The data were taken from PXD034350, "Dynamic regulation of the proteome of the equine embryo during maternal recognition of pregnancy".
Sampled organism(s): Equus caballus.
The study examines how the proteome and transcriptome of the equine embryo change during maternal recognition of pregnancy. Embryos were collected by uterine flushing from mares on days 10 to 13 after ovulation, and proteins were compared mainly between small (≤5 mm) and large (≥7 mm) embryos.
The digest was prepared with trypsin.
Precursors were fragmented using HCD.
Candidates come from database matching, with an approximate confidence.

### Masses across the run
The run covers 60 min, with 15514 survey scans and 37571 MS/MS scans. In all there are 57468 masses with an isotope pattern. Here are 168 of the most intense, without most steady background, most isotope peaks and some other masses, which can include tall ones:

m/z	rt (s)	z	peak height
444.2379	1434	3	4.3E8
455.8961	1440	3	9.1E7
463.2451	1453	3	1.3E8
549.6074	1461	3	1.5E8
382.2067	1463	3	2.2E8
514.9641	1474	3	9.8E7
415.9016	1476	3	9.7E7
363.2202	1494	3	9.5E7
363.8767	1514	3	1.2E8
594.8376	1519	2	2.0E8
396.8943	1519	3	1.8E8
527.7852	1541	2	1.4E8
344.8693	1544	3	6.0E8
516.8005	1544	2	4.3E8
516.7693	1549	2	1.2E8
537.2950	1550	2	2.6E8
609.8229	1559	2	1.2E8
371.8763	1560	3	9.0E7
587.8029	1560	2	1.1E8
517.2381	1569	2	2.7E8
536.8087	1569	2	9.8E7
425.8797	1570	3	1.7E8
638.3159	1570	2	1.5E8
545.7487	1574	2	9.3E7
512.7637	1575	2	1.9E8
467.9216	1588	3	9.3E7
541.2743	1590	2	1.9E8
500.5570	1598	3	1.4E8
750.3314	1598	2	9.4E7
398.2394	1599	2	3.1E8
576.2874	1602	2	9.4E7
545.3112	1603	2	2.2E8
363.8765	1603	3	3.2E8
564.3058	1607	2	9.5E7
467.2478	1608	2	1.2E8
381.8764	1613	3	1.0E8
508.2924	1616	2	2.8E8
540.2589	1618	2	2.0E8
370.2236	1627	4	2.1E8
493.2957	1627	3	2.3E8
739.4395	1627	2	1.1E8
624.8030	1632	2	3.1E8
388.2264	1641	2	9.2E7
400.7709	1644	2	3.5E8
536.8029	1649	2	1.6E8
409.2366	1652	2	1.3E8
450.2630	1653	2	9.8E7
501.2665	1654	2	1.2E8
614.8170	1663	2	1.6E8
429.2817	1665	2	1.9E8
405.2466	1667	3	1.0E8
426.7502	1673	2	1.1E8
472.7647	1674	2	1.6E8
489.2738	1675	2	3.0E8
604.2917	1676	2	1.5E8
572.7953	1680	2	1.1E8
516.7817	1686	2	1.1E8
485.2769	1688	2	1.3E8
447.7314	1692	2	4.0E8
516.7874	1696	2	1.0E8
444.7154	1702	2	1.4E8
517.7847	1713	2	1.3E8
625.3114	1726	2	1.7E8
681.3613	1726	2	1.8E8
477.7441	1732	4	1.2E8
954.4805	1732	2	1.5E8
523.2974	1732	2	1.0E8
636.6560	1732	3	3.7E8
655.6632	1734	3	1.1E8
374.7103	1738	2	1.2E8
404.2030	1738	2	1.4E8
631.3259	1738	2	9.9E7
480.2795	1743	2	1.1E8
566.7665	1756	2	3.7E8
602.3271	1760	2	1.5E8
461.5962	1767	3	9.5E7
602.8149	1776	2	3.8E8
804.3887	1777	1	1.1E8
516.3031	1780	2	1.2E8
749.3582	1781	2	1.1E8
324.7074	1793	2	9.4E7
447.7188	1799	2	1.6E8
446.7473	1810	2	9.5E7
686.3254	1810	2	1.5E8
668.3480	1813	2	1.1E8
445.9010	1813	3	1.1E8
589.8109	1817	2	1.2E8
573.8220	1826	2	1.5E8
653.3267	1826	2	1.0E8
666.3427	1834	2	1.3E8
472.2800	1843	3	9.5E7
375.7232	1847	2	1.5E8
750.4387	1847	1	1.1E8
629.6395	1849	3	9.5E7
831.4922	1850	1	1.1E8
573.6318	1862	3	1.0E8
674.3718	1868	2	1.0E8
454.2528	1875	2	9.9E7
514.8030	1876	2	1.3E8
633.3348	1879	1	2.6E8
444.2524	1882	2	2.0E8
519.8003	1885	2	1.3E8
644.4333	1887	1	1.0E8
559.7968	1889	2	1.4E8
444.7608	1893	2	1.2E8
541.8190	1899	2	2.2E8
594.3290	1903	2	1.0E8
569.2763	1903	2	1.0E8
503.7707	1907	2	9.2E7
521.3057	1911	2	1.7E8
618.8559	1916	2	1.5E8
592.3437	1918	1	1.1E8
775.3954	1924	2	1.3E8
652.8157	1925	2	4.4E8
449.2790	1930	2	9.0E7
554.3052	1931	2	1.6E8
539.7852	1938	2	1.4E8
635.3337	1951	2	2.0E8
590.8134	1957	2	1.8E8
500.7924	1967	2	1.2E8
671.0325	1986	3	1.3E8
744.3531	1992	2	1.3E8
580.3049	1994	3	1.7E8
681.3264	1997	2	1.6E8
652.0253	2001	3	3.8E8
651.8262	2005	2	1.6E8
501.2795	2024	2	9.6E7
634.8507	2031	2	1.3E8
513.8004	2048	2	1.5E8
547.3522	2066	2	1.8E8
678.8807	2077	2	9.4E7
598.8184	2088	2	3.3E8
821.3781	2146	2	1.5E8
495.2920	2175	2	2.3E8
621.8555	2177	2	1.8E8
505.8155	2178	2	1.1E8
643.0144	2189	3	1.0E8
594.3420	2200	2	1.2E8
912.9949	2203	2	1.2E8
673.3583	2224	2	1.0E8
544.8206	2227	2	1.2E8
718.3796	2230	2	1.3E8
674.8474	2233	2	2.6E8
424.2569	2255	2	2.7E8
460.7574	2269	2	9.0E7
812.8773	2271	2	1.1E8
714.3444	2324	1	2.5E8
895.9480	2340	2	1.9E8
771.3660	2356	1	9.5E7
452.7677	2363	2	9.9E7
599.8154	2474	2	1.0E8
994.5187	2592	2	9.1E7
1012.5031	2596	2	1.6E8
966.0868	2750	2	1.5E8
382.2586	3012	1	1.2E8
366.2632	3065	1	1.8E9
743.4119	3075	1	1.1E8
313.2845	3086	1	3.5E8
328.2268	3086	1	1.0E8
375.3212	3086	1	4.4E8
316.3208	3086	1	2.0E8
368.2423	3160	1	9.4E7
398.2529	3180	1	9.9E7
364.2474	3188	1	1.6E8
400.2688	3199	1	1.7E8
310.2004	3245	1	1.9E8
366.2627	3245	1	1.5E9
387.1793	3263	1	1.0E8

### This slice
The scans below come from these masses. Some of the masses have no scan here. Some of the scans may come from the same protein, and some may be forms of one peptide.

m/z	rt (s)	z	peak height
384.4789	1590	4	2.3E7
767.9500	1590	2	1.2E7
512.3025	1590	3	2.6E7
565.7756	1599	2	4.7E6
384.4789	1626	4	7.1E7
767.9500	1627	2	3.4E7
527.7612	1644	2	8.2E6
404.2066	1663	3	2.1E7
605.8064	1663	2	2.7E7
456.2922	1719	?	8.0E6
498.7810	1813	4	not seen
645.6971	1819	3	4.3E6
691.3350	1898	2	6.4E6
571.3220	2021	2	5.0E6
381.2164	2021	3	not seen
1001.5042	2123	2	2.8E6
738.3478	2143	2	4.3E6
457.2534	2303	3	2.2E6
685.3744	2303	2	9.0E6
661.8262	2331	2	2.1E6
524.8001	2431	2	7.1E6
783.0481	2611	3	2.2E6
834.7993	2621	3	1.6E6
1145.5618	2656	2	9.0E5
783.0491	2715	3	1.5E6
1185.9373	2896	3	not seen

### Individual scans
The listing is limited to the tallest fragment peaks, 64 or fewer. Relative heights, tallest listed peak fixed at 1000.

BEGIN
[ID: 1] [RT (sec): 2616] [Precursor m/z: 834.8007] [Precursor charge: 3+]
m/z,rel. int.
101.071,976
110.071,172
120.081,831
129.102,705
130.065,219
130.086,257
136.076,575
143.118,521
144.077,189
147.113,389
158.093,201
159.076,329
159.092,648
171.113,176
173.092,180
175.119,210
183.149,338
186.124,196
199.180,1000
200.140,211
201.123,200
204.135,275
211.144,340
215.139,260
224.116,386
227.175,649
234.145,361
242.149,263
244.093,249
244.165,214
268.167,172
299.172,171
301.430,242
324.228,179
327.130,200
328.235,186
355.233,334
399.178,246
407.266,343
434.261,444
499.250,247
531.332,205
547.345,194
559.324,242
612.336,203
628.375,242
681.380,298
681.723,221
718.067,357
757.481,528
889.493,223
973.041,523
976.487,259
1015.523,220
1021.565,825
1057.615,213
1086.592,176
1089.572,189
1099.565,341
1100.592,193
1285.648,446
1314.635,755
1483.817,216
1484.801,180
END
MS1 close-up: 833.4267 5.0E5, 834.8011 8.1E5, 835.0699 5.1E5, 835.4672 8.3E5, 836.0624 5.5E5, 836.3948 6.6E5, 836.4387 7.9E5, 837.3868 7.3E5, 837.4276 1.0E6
Interpretation: unassigned

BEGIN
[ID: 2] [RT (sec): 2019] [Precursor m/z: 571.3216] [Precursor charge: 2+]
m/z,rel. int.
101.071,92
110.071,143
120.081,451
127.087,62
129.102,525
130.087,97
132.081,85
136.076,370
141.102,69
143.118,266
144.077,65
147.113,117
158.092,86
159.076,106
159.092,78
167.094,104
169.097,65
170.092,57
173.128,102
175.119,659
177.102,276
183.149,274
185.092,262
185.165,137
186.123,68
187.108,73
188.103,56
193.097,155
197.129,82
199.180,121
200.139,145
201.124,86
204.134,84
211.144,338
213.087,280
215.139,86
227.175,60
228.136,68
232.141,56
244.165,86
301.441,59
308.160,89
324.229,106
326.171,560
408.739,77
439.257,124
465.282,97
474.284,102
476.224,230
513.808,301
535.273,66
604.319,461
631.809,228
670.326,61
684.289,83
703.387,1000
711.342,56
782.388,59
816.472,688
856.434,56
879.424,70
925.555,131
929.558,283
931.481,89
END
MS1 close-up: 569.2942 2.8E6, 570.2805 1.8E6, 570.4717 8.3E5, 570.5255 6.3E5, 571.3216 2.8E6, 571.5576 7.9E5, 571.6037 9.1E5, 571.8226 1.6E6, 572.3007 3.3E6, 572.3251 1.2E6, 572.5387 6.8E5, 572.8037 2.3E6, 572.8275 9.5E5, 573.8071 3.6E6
Interpretation: DPLIVKWDR
Estimated probability: 99%
Marked peaks:
175.119 y(1)
476.224 y(3)
604.319 y(4)
703.387 y(5)
816.472 y(6)
408.739 y(6)(2+)
929.558 y(7)
465.282 y(7)(2+)
513.808 y(8)(2+)
213.087 b(2)
326.171 b(3)
439.257 b(4)
158.092 y(1)-NH3
308.160 b(3)-H2O
185.092 a(2)
183.149 PL-CO internal
199.180 LI-CO internal
211.144 PL internal
227.175 LI internal
324.229 PLI internal
159.092 imm(W)

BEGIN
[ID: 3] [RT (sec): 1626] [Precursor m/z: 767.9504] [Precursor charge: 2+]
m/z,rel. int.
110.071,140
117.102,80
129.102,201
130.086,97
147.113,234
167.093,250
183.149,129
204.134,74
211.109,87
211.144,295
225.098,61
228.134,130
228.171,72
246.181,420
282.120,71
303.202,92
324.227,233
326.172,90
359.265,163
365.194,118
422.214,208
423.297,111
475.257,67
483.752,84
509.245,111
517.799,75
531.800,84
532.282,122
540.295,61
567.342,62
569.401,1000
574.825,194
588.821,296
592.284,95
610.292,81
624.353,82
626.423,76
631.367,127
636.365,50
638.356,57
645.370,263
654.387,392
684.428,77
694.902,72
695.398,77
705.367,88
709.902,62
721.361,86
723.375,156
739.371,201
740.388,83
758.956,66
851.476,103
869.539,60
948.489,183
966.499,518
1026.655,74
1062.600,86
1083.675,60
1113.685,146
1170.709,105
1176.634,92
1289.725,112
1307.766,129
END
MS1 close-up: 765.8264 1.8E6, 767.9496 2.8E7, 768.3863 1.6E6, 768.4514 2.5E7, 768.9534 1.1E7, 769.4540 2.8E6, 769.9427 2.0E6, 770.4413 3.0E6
Interpretation: VQH[Carbamidomethyl]STLKDPLIVK
Estimated probability: 75%
Could also be: something else, probability 25%
Marked peaks:
147.113 y(1)
246.181 y(2)
359.265 y(3)
569.401 y(5)
684.428 y(6)
1026.655 y(9)
1113.685 y(10)
1307.766 y(11)
654.387 y(11)(2+)
228.134 b(2)
422.214 b(3)
509.245 b(4)
610.292 b(5)
723.375 b(6)
851.476 b(7)
966.499 b(8)
483.752 b(8)(2+)
532.282 b(9)(2+)
1176.634 b(10)
588.821 b(10)(2+)
1289.725 b(11)
645.370 b(11)(2+)
694.902 b(12)(2+)
129.102 y(1)-H2O
130.086 y(1)-NH3
228.171 y(2)-H2O
709.902 y(12)-NH3(2+)
211.109 b(2)-NH3
592.284 b(5)-H2O
705.367 b(6)-H2O
948.489 b(8)-H2O
183.149 PL-CO internal
211.144 PL internal
282.120 H[Carbamidomethyl]S internal
324.227 PLI internal
326.172 DPL internal
423.297 PLIV internal
110.071 imm(H)
695.398 b(12)(2+) 13C

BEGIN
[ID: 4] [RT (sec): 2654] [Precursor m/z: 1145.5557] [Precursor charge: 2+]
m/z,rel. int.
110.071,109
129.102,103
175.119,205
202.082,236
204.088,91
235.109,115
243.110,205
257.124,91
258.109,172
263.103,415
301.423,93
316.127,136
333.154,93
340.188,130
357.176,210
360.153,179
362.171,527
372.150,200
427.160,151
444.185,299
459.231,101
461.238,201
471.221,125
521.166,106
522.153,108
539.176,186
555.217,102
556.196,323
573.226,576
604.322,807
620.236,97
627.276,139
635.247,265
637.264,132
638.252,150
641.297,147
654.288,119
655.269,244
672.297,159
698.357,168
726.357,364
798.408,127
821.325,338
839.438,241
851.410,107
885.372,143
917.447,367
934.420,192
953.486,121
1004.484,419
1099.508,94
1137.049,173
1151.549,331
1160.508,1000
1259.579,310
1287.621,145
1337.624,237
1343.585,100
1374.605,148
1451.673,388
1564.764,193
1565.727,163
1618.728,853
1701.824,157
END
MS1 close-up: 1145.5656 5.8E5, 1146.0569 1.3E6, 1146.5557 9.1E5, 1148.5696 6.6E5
Interpretation: DFVVQHLNWFSPTDGVIC[Carbamidomethyl]R
Estimated probability: 99%
Marked peaks:
175.119 y(1)
604.322 y(5)
917.447 y(8)
1004.484 y(9)
1151.549 y(10)
1337.624 y(11)
1451.673 y(12)
1564.764 y(13)
1701.824 y(14)
851.410 y(14)(2+)
263.103 b(2)
362.171 b(3)
461.238 b(4)
726.357 b(6)
839.438 b(7)
953.486 b(8)
235.109 a(2)
698.357 a(6)
1137.049 precursor-NH3(2+)
110.071 imm(H)

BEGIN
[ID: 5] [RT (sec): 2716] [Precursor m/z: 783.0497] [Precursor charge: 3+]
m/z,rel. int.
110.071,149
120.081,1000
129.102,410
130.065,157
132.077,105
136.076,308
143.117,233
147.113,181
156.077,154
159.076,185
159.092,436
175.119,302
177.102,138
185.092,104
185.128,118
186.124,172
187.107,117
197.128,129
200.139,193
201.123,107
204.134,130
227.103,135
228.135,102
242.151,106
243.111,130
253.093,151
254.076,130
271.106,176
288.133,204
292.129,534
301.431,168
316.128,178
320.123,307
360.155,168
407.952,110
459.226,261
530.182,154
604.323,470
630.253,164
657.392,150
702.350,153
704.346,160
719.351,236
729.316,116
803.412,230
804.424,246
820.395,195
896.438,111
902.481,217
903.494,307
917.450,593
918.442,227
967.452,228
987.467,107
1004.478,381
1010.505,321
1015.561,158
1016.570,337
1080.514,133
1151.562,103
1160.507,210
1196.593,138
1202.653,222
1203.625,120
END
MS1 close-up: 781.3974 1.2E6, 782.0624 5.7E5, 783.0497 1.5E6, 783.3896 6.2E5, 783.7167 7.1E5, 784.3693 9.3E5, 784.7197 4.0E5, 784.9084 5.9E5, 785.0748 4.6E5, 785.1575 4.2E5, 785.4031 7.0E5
Interpretation: D[Carbamidomethyl]FVVQHLNWFSPTDGVIC[Carbamidomethyl]R
Estimated probability: 35%
Could also be: [Carbamidomethyl]-DFVVQHLNWFSPTDGVIC[Carbamidomethyl]R, probability 35%; something else, probability 30%
The doubt is over which residue is modified.
Marked peaks (first sequence):
175.119 y(1)
604.323 y(5)
719.351 y(6)
820.395 y(7)
917.450 y(8)
459.226 y(8)(2+)
1004.478 y(9)
1151.562 y(10)
320.123 b(2)
1010.505 b(8)
1196.593 b(9)
987.467 y(9)-NH3
292.129 a(2)
110.071 imm(H)
120.081 imm(F)
159.092 imm(W)

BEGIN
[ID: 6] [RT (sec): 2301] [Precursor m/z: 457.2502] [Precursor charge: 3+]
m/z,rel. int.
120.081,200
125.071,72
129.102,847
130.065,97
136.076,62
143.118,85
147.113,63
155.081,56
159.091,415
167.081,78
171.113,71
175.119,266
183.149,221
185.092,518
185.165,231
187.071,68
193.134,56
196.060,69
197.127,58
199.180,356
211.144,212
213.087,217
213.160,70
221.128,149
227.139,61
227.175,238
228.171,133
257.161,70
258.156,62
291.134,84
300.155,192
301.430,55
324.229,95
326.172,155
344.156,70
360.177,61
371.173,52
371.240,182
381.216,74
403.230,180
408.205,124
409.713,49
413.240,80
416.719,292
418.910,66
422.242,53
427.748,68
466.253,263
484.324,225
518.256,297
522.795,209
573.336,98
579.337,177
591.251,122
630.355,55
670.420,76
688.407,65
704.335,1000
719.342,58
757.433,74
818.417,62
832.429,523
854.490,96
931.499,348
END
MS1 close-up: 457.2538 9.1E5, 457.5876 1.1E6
Relative to scan 2, the neutral mass is about 228.10 Da heavier. Recurring here: scan 2's b(2) and b(3). Shifted by that mass, divided by the ion's charge: that scan's y(3) to 704.335 (y(5) here), y(4) to 832.429 (y(6) here), y(5) to 931.499 (y(7) here), y(6)(2+) to 522.795 (y(8)(2+) here), y(7)(2+) to 579.337 (y(9)(2+) here).
Interpretation: DPLIVKWDRDL
Estimated probability: 90%
Marked peaks:
403.230 y(3)
518.256 y(4)
704.335 y(5)
832.429 y(6)
416.719 y(6)(2+)
931.499 y(7)
466.253 y(7)(2+)
522.795 y(8)(2+)
579.337 y(9)(2+)
418.910 y(10)(3+)
213.087 b(2)
326.172 b(3)
344.156 y(5)-NH3(2+)
408.205 y(6)-NH3(2+)
185.092 a(2)
183.149 PL-CO internal
185.165 IV-CO internal
199.180 LI-CO internal
211.144 PL internal
213.160 IV internal
227.175 LI internal
228.171 VK internal
324.229 PLI internal
159.091 imm(W)

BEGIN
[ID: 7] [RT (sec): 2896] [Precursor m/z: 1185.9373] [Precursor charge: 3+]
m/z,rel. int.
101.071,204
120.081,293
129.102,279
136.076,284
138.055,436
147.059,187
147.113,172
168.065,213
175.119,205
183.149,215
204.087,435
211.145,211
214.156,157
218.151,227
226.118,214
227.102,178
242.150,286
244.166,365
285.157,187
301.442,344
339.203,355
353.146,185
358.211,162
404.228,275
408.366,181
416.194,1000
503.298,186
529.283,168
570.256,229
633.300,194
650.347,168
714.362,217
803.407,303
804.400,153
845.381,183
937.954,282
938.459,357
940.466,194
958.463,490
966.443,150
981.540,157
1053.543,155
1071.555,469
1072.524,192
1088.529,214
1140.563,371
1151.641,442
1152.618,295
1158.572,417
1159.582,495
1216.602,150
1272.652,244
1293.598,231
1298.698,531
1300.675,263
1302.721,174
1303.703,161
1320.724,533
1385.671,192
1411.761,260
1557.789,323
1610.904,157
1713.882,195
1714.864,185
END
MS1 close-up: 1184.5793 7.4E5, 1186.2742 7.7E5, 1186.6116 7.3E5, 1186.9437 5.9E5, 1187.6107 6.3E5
Interpretation: LPSGVGC[Carbamidomethyl]STVLSPEGSAQFAAQIFGLNNHLVWAK
Estimated probability: 90%
Marked peaks:
147.113 y(1)
218.151 y(2)
404.228 y(3)
503.298 y(4)
981.540 y(8)
1151.641 y(10)
1298.698 y(11)
1411.761 y(12)
1610.904 y(14)
211.145 b(2)
958.463 b(10)
1071.555 b(11)
1158.572 b(12)
129.102 y(1)-H2O
940.466 b(10)-H2O
1053.543 b(11)-H2O
1140.563 b(12)-H2O
183.149 a(2)
285.157 GLN internal
570.256 PEGSAQ internal
101.071 imm(Q)
120.081 imm(F)
1159.582 b(12) 13C

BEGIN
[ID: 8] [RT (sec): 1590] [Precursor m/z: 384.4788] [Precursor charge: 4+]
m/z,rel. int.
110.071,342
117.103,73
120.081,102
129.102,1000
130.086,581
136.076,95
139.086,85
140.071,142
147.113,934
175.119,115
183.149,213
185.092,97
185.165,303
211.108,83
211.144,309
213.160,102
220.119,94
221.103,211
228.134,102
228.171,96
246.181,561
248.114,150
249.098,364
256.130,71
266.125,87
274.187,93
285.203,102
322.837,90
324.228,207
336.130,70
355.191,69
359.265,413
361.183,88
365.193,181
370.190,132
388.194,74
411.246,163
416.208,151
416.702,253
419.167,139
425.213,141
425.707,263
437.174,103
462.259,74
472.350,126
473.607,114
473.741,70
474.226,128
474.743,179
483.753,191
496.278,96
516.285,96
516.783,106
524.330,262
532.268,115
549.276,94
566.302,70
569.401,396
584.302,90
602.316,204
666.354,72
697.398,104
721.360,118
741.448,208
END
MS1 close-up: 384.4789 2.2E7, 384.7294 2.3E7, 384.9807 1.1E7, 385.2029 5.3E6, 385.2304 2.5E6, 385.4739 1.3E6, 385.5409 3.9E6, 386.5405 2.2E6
Interpretation: VQHSTLKD[Carbamidomethyl]PLIVK
Estimated probability: 90%
Marked peaks:
147.113 y(1)
246.181 y(2)
359.265 y(3)
472.350 y(4)
569.401 y(5)
285.203 y(5)(2+)
741.448 y(6)
228.134 b(2)
365.193 b(3)
666.354 b(6)
483.753 b(8)(2+)
322.837 b(8)(3+)
355.191 b(9)(3+)
129.102 y(1)-H2O
130.086 y(1)-NH3
228.171 y(2)-H2O
211.108 b(2)-NH3
474.743 b(8)-H2O(2+)
324.228 PLI internal
496.278 D[Carbamidomethyl]PLI internal
110.071 imm(H)

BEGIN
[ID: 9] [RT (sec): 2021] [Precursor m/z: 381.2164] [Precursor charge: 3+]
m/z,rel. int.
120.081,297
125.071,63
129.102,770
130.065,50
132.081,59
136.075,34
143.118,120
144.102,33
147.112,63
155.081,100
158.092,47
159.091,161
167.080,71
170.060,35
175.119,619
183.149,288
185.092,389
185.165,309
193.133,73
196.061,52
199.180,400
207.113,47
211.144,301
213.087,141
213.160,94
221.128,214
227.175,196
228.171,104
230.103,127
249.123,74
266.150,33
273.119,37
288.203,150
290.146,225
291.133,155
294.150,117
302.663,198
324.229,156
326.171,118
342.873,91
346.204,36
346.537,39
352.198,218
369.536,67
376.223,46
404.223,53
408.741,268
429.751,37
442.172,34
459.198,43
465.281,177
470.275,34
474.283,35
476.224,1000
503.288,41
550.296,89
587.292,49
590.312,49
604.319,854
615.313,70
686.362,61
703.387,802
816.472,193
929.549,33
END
The same neutral mass as scan 2, in a different charge state and at about the same time. Recurring here: that scan's y(1), y(3), y(4), y(5), y(6), y(6)(2+), y(7) and y(7)(2+).
Interpretation: DPLIVKWDR
Estimated probability: 99%
Marked peaks:
175.119 y(1)
290.146 y(2)
476.224 y(3)
604.319 y(4)
302.663 y(4)(2+)
703.387 y(5)
352.198 y(5)(2+)
816.472 y(6)
408.741 y(6)(2+)
929.549 y(7)
465.281 y(7)(2+)
342.873 y(8)(3+)
213.087 b(2)
326.171 b(3)
158.092 y(1)-NH3
273.119 y(2)-NH3
459.198 y(3)-NH3
230.103 y(3)-NH3(2+)
587.292 y(4)-NH3
294.150 y(4)-NH3(2+)
686.362 y(5)-NH3
185.092 a(2)
183.149 PL-CO internal
185.165 IV-CO internal
199.180 LI-CO internal
211.144 PL internal
213.160 IV internal
227.175 LI internal
228.171 VK internal
324.229 PLI internal
159.091 imm(W)

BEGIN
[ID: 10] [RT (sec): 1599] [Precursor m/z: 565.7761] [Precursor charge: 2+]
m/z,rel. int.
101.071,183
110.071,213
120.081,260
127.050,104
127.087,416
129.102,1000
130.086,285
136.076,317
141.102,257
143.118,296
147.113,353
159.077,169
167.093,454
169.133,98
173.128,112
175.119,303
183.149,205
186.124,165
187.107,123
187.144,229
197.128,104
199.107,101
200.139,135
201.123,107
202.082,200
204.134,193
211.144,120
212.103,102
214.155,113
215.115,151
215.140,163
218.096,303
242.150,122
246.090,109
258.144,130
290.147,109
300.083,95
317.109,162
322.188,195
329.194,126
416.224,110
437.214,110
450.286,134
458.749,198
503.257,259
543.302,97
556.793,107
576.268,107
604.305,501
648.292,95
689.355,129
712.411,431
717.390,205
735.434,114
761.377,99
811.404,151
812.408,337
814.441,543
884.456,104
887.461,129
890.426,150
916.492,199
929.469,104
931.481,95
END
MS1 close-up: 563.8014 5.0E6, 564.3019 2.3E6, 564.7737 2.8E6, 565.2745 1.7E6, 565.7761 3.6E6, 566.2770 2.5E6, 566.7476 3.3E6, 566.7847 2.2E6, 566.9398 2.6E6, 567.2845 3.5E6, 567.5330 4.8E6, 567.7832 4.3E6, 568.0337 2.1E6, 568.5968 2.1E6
Interpretation: SNDPLTSSPGR
Estimated probability: 99%
Marked peaks:
175.119 y(1)
329.194 y(3)
416.224 y(4)
503.257 y(5)
604.305 y(6)
717.390 y(7)
814.441 y(8)
929.469 y(9)
202.082 b(2)
317.109 b(3)
215.115 y(2)-NH3
300.083 b(3)-NH3

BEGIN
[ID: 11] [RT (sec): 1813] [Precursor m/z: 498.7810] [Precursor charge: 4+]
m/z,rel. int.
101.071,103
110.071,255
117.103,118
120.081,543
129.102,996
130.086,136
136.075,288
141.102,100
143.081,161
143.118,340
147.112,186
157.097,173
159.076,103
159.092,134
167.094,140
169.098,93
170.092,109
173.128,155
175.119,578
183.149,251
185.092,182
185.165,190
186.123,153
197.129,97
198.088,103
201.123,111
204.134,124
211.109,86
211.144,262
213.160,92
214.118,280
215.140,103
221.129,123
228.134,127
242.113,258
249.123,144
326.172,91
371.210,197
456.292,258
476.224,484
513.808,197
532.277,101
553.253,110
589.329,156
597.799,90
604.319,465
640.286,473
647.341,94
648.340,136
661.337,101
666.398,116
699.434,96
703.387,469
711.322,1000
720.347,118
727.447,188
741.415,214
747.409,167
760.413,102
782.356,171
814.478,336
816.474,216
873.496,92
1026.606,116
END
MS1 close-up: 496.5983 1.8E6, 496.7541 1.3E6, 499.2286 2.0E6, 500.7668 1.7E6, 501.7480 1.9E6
Interpretation: VQHSTLKD[Carbamidomethyl]PLIVKWDR
Estimated probability: 30%
Could also be: VQH[Carbamidomethyl]STLKDPLIVKWDR, probability 25%; VQHSTLK[Carbamidomethyl]DPLIVKWDR, probability 10%; [Carbamidomethyl]-VQHSTLKDPLIVKWDR, probability 5%; something else, probability 30%
The doubt is over which residue is modified.
Marked peaks (first sequence):
175.119 y(1)
476.224 y(3)
604.319 y(4)
703.387 y(5)
816.474 y(6)
1026.606 y(8)
513.808 y(8)(2+)
228.134 b(2)
532.277 b(9)(2+)
211.109 b(2)-NH3
648.340 b(6)-H2O
101.071 imm(Q)
110.071 imm(H)
159.092 imm(W)

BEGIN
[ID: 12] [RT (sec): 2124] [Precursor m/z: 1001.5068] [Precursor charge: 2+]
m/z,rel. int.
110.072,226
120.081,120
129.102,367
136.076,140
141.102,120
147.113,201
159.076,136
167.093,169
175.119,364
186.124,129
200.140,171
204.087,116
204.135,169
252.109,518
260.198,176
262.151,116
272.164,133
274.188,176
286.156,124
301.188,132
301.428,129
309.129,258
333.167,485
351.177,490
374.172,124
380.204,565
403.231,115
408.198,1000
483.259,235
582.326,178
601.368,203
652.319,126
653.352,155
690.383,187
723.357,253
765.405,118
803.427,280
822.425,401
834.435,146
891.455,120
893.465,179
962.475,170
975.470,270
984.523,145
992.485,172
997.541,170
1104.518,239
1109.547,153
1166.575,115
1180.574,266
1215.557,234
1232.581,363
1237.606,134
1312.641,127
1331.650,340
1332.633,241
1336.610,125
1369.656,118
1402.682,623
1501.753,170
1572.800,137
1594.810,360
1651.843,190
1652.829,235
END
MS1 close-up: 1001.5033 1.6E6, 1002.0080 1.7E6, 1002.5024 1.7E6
Interpretation: GTGLTAVAVQEGDSDVVEVR
Estimated probability: 99%
Marked peaks:
175.119 y(1)
274.188 y(2)
403.231 y(3)
601.368 y(5)
803.427 y(7)
975.470 y(9)
1104.518 y(10)
1232.581 y(11)
1331.650 y(12)
1402.682 y(13)
1501.753 y(14)
1572.800 y(15)
159.076 b(2)
1215.557 y(11)-NH3
483.259 b(6)-H2O
582.326 b(7)-H2O

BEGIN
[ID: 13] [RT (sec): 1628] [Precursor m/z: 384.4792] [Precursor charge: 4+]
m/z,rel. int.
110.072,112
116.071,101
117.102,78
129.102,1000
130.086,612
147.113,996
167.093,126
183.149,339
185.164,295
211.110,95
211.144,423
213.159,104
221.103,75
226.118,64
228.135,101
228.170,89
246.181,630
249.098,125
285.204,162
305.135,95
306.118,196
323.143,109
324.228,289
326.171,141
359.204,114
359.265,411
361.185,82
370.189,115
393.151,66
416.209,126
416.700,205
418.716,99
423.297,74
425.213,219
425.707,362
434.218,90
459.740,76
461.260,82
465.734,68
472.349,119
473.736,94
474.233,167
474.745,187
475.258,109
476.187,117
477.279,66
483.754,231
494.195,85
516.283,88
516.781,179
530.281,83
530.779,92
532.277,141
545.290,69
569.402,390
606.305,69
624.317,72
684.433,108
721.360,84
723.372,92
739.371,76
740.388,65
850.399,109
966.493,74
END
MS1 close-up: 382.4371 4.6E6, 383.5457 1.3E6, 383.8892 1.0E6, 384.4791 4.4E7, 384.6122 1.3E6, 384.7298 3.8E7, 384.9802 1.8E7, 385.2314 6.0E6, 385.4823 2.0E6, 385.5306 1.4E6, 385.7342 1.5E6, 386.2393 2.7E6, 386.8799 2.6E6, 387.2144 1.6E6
Interpretation: VQH[Carbamidomethyl]STLKDPLIVK
Estimated probability: 35%
Could also be: [Carbamidomethyl]-VQHSTLKDPLIVK, probability 25%; VQHSTLK[Carbamidomethyl]DPLIVK, probability 5%; something else, probability 35%
The doubt is over which residue is modified.
Marked peaks (first sequence):
147.113 y(1)
246.181 y(2)
359.265 y(3)
472.349 y(4)
569.402 y(5)
285.204 y(5)(2+)
684.433 y(6)
228.135 b(2)
723.372 b(6)
966.493 b(8)
483.754 b(8)(2+)
532.277 b(9)(2+)
129.102 y(1)-H2O
130.086 y(1)-NH3
228.170 y(2)-H2O
211.110 b(2)-NH3
474.745 b(8)-H2O(2+)
324.228 PLI internal
326.171 DPL internal
423.297 PLIV internal
110.072 imm(H)

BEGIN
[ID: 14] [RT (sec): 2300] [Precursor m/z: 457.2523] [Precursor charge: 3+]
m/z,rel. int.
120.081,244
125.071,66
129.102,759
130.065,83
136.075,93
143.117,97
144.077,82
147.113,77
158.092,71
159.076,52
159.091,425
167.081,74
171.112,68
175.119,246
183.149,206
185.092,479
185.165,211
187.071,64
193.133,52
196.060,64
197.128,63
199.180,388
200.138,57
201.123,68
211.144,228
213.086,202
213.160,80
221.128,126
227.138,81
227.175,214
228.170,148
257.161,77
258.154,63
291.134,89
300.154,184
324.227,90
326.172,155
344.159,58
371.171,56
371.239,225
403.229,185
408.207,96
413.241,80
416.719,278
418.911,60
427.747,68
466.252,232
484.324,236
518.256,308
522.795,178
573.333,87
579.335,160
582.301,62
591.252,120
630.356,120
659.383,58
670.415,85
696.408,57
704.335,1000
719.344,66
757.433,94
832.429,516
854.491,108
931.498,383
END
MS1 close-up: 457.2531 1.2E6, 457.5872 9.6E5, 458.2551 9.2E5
The same precursor as scan 6 and at about the same time. The peaks in common include that scan's y(5), y(6), y(6)(2+), y(7), y(7)(2+), y(8)(2+), y(9)(2+) and y(10)(3+).
Interpretation: DPLIVKWDRDL
Estimated probability: 99%
Marked peaks:
403.229 y(3)
518.256 y(4)
704.335 y(5)
832.429 y(6)
416.719 y(6)(2+)
931.498 y(7)
466.252 y(7)(2+)
522.795 y(8)(2+)
579.335 y(9)(2+)
418.911 y(10)(3+)
213.086 b(2)
326.172 b(3)
344.159 y(5)-NH3(2+)
408.207 y(6)-NH3(2+)
185.092 a(2)
183.149 PL-CO internal
185.165 IV-CO internal
199.180 LI-CO internal
211.144 PL internal
213.160 IV internal
227.175 LI internal
228.170 VK internal
324.227 PLI internal
159.091 imm(W)

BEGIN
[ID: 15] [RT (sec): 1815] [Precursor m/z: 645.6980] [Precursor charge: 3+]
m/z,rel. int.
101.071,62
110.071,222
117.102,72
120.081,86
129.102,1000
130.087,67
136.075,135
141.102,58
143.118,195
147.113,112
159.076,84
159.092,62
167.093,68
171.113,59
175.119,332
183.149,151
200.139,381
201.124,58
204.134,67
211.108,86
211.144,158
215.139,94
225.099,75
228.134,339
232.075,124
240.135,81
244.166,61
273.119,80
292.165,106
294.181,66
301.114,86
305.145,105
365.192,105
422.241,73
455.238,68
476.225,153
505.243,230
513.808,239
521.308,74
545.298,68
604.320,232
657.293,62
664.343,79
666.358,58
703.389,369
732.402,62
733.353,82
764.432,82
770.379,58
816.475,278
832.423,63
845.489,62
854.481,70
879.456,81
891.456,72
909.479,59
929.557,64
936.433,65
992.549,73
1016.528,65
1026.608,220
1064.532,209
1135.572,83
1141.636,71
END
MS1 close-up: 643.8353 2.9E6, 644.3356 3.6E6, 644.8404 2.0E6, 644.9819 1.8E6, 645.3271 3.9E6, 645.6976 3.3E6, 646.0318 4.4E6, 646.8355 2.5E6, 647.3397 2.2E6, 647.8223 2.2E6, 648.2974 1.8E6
Relative to scan 8, this peptide measures about 400.19 Da heavier. The peaks in common include that scan's b(2), b(3) and b(6). Shifted by that mass: that scan's y(6) to 1141.636 (y(9) here).
Interpretation: VQHSTLKDPLIVKWDR
Estimated probability: 99%
Marked peaks:
175.119 y(1)
476.225 y(3)
604.320 y(4)
703.389 y(5)
816.475 y(6)
929.557 y(7)
1026.608 y(8)
513.808 y(8)(2+)
1141.636 y(9)
854.481 y(14)(2+)
228.134 b(2)
365.192 b(3)
666.358 b(6)
909.479 b(8)
455.238 b(8)(2+)
273.119 y(2)-NH3
211.108 b(2)-NH3
200.139 a(2)
183.149 PL-CO internal
211.144 PL internal
215.139 TL internal
225.099 HS internal
101.071 imm(Q)
110.071 imm(H)
159.092 imm(W)

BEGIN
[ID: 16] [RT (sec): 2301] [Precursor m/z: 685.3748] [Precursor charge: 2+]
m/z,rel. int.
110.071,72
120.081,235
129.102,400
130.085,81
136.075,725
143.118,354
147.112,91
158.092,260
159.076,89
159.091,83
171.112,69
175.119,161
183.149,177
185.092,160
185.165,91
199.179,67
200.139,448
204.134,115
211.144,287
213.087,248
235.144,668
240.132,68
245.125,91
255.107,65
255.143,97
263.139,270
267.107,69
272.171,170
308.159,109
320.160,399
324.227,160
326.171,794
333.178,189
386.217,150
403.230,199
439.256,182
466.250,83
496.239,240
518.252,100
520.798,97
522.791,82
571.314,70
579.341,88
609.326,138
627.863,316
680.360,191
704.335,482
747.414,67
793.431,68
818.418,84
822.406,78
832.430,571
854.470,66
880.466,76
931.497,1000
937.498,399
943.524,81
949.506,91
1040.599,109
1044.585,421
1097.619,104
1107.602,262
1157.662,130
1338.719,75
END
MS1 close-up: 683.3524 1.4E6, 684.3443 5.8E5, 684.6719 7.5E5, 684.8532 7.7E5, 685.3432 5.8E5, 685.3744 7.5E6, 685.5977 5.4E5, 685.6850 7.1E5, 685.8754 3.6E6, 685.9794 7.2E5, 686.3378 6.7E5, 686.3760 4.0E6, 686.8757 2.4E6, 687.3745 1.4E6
The same neutral mass as scan 14, in a different charge state and at about the same time. Recurring here: that scan's y(3), y(4), y(5), y(6), y(7), y(7)(2+), y(8)(2+) and y(9)(2+).
Interpretation: DPLIVKWDRDL
Estimated probability: 99%
Marked peaks:
403.230 y(3)
518.252 y(4)
704.335 y(5)
832.430 y(6)
931.497 y(7)
466.250 y(7)(2+)
1044.585 y(8)
522.791 y(8)(2+)
1157.662 y(9)
579.341 y(9)(2+)
627.863 y(10)(2+)
213.087 b(2)
326.171 b(3)
439.256 b(4)
308.159 b(3)-H2O
949.506 b(8)-H2O
185.092 a(2)
324.227 PLI internal
159.091 imm(W)

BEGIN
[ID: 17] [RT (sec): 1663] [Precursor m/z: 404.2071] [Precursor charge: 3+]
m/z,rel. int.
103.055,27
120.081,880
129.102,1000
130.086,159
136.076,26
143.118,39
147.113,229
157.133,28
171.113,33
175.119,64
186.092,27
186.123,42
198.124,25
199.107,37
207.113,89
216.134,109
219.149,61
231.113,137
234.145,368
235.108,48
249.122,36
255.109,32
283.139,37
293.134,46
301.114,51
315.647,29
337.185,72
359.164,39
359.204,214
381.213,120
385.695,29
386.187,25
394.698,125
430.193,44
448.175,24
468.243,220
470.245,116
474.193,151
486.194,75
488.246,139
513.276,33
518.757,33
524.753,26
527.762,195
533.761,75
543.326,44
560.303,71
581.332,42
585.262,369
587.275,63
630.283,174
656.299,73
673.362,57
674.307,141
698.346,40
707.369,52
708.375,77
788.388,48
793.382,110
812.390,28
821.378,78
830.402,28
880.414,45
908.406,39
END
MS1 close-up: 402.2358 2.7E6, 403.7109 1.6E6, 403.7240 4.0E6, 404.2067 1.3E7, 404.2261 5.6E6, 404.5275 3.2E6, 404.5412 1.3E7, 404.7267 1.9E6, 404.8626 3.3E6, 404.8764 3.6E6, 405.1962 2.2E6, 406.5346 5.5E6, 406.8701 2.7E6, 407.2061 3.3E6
Interpretation: [Carbamidomethyl]-VDRSDLSFSK
Estimated probability: 85%
Could also be: something else, probability 15%
Marked peaks:
147.113 y(1)
234.145 y(2)
381.213 y(3)
468.243 y(4)
581.332 y(5)
470.245 y(8)(2+)
527.762 y(9)(2+)
630.283 b(5)
315.647 b(5)(2+)
830.402 b(7)
130.086 y(1)-NH3
216.134 y(2)-H2O
518.757 y(9)-H2O(2+)
249.122 b(4)-H2O(2+)
812.390 b(7)-H2O
129.102 a(1)
207.113 SF-CO internal
235.108 SF internal
359.164 DRS internal
474.193 DRSD internal
120.081 imm(F)

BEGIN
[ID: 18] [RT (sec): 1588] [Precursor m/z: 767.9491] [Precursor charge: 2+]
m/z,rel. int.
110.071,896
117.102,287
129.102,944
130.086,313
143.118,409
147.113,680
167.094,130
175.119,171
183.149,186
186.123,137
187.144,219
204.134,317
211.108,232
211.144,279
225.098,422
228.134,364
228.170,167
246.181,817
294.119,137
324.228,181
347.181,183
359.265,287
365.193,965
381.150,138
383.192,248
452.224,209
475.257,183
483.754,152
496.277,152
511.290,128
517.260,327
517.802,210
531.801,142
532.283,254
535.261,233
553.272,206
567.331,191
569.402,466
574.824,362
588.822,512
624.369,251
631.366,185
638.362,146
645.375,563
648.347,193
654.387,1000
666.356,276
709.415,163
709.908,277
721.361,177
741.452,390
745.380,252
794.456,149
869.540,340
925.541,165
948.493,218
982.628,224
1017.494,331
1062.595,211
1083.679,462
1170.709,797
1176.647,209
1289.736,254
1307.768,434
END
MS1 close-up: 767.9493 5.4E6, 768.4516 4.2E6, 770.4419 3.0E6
The same neutral mass as scan 8, at another charge and at about the same time. Shared peaks include that scan's b(3), b(6), b(8)(2+), y(1), y(2), y(3), y(5) and y(6).
Interpretation: VQHSTLKD[Carbamidomethyl]PLIVK
Estimated probability: 90%
Marked peaks:
147.113 y(1)
246.181 y(2)
359.265 y(3)
569.402 y(5)
741.452 y(6)
869.540 y(7)
982.628 y(8)
1083.679 y(9)
1170.709 y(10)
1307.768 y(11)
654.387 y(11)(2+)
228.134 b(2)
365.193 b(3)
452.224 b(4)
553.272 b(5)
666.356 b(6)
794.456 b(7)
483.754 b(8)(2+)
532.283 b(9)(2+)
1176.647 b(10)
588.822 b(10)(2+)
129.102 y(1)-H2O
130.086 y(1)-NH3
228.170 y(2)-H2O
709.415 y(12)-H2O(2+)
709.908 y(12)-NH3(2+)
211.108 b(2)-NH3
347.181 b(3)-H2O
535.261 b(5)-H2O
648.347 b(6)-H2O
948.493 b(8)-H2O
638.362 a(6)
183.149 PL-CO internal
211.144 PL internal
225.098 HS internal
324.228 PLI internal
383.192 D[Carbamidomethyl]PL internal
496.277 D[Carbamidomethyl]PLI internal
511.290 LKD[Carbamidomethyl]P internal
110.071 imm(H)

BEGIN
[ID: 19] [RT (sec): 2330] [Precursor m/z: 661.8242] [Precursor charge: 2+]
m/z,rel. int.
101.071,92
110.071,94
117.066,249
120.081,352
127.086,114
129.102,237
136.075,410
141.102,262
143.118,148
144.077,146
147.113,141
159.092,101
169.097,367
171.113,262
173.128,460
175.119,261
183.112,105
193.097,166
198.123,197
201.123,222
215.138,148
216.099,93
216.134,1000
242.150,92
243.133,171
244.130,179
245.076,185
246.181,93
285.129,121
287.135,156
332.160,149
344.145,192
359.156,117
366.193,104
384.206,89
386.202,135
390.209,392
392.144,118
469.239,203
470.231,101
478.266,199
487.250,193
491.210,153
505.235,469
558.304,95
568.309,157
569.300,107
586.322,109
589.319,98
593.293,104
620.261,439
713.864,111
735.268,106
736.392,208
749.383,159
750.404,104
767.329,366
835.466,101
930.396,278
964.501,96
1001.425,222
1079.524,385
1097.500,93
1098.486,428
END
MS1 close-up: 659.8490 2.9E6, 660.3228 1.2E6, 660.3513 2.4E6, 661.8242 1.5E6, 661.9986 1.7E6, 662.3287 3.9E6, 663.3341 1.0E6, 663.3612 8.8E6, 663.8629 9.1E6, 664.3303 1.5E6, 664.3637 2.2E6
Interpretation: [Carbamidomethyl]-SVDEVFDEVVK
Estimated probability: 45%
Could also be: something else, probability 55%
Marked peaks:
147.113 y(1)
246.181 y(2)
589.319 y(5)
736.392 y(6)
964.501 y(8)
1079.524 y(9)
244.130 b(2)
359.156 b(3)
129.102 y(1)-H2O
117.066 a(1)
216.134 a(2)
344.145 VDE internal
392.144 FDE internal
491.210 DEVF internal
120.081 imm(F)

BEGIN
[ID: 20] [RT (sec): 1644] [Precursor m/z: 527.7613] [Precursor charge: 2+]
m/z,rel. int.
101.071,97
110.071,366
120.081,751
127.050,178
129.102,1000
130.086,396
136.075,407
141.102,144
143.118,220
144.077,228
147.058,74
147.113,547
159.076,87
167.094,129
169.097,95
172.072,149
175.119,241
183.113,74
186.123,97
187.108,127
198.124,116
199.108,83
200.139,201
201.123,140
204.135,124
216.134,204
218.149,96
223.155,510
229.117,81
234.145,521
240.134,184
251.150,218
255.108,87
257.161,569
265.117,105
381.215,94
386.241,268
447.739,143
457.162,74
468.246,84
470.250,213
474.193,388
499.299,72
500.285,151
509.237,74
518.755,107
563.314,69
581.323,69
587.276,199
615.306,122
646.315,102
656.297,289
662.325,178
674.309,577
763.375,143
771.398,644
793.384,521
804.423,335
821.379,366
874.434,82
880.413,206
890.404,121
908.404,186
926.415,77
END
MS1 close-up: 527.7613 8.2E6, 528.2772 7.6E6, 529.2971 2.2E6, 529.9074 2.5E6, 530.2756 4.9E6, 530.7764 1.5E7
Relative to scan 17, the neutral mass is about 156.09 Da lighter. Shared peaks include that scan's y(1), y(2), y(3), y(4), y(5) and y(8)(2+). Shifted by that mass: scan 17's b(5) to 474.193 (b(4) here), b(7) to 674.309 (b(6) here).
Interpretation: DRSDLSFSK
Estimated probability: 99%
Marked peaks:
147.113 y(1)
234.145 y(2)
381.215 y(3)
468.246 y(4)
581.323 y(5)
470.250 y(8)(2+)
474.193 b(4)
587.276 b(5)
674.309 b(6)
821.379 b(7)
908.404 b(8)
129.102 y(1)-H2O
130.086 y(1)-NH3
216.134 y(2)-H2O
563.314 y(5)-H2O
255.108 b(2)-NH3
457.162 b(4)-NH3
656.297 b(6)-H2O
890.404 b(8)-H2O
646.315 a(6)
793.384 a(7)
880.413 a(8)
518.755 precursor-H2O(2+)
120.081 imm(F)

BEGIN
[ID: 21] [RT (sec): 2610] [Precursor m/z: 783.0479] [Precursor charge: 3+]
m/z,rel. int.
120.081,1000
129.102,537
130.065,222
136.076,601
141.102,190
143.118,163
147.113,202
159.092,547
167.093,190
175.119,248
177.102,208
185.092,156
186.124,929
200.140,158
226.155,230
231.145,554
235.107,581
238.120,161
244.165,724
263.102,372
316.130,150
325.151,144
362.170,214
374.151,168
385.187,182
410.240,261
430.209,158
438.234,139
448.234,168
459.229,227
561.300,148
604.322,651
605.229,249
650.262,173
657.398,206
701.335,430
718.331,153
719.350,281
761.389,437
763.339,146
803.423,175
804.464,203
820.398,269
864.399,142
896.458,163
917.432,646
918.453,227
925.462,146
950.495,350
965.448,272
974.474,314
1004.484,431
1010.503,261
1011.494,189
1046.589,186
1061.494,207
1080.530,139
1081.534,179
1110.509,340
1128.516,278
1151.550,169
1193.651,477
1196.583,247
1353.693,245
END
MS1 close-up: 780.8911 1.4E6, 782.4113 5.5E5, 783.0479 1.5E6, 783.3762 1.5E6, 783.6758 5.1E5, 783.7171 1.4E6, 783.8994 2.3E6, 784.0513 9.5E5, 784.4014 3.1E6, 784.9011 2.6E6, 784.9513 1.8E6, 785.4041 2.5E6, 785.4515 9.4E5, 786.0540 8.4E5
Against scan 4, the neutral mass is about 57.03 Da heavier. The peaks in common include that scan's b(2), b(3), y(1), y(5), y(9) and y(10). Moved by the same mass: scan 4's b(7) to 896.458, b(8) to 1010.503.
Interpretation: DFVVQH[Carbamidomethyl]LNWFSPTDGVIC[Carbamidomethyl]R
Estimated probability: 70%
Could also be: something else, probability 30%
Marked peaks:
175.119 y(1)
448.234 y(3)
604.322 y(5)
719.350 y(6)
820.398 y(7)
459.229 y(8)(2+)
1004.484 y(9)
1151.550 y(10)
263.102 b(2)
362.170 b(3)
896.458 b(7)
1010.503 b(8)
1196.583 b(9)
701.335 y(6)-H2O
235.107 a(2)
430.209 GVIC[Carbamidomethyl] internal
120.081 imm(F)
159.092 imm(W)

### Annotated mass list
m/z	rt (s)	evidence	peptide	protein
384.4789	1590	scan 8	VQHSTLKD[Carbamidomethyl]PLIVK	B2M
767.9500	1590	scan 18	VQHSTLKD[Carbamidomethyl]PLIVK	B2M
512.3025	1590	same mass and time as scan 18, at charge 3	VQHSTLKD[Carbamidomethyl]PLIVK	B2M
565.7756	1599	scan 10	SNDPLTSSPGR	MCM2
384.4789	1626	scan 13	VQH[Carbamidomethyl]STLKDPLIVK (only a guess)	B2M, if the peptide is right
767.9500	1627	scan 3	VQH[Carbamidomethyl]STLKDPLIVK (uncertain)	B2M, if the peptide is right
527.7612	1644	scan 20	DRSDLSFSK	B2M
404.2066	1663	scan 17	[Carbamidomethyl]-VDRSDLSFSK	B2M
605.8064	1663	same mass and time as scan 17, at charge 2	[Carbamidomethyl]-VDRSDLSFSK	B2M
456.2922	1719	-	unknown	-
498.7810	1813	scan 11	VQHSTLKD[Carbamidomethyl]PLIVKWDR (only a guess)	B2M, if the peptide is right
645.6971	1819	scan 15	VQHSTLKDPLIVKWDR	B2M
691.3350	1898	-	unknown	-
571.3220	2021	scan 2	DPLIVKWDR	B2M
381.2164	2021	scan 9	DPLIVKWDR	B2M
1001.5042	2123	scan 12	GTGLTAVAVQEGDSDVVEVR	SUSD2
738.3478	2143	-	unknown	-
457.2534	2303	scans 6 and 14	DPLIVKWDRDL	B2M
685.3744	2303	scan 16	DPLIVKWDRDL	B2M
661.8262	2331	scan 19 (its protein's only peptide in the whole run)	[Carbamidomethyl]-SVDEVFDEVVK (only a guess)	UMP-CMP kinase-like protein (K9KBE8), if the peptide is right (rests on one peptide)
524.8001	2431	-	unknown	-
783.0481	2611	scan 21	DFVVQH[Carbamidomethyl]LNWFSPTDGVIC[Carbamidomethyl]R (uncertain)	SUSD2, if the peptide is right
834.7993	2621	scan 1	unknown	-
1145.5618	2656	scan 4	DFVVQHLNWFSPTDGVIC[Carbamidomethyl]R	SUSD2
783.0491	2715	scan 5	D[Carbamidomethyl]FVVQHLNWFSPTDGVIC[Carbamidomethyl]R (only a guess)	SUSD2, if the peptide is right
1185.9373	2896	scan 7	LPSGVGC[Carbamidomethyl]STVLSPEGSAQFAAQIFGLNNHLVWAK	PAICS

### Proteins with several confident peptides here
- Scans 2, 6, 8, 9, 14, 15, 16, 17, 18 and 20: 6 peptides of Beta-2-microglobulin (B2M, P30441). These scans cover residues 68-77 and 101-118 of its 118 residues. Scans 3, 11 and 13 may belong here too.
- Scans 4 and 12: 2 peptides of Sushi domain containing 2 (SUSD2, F6QE14). These scans cover residues 77-95 and 531-550 of its 853 residues. Scans 5 and 21 may belong here too.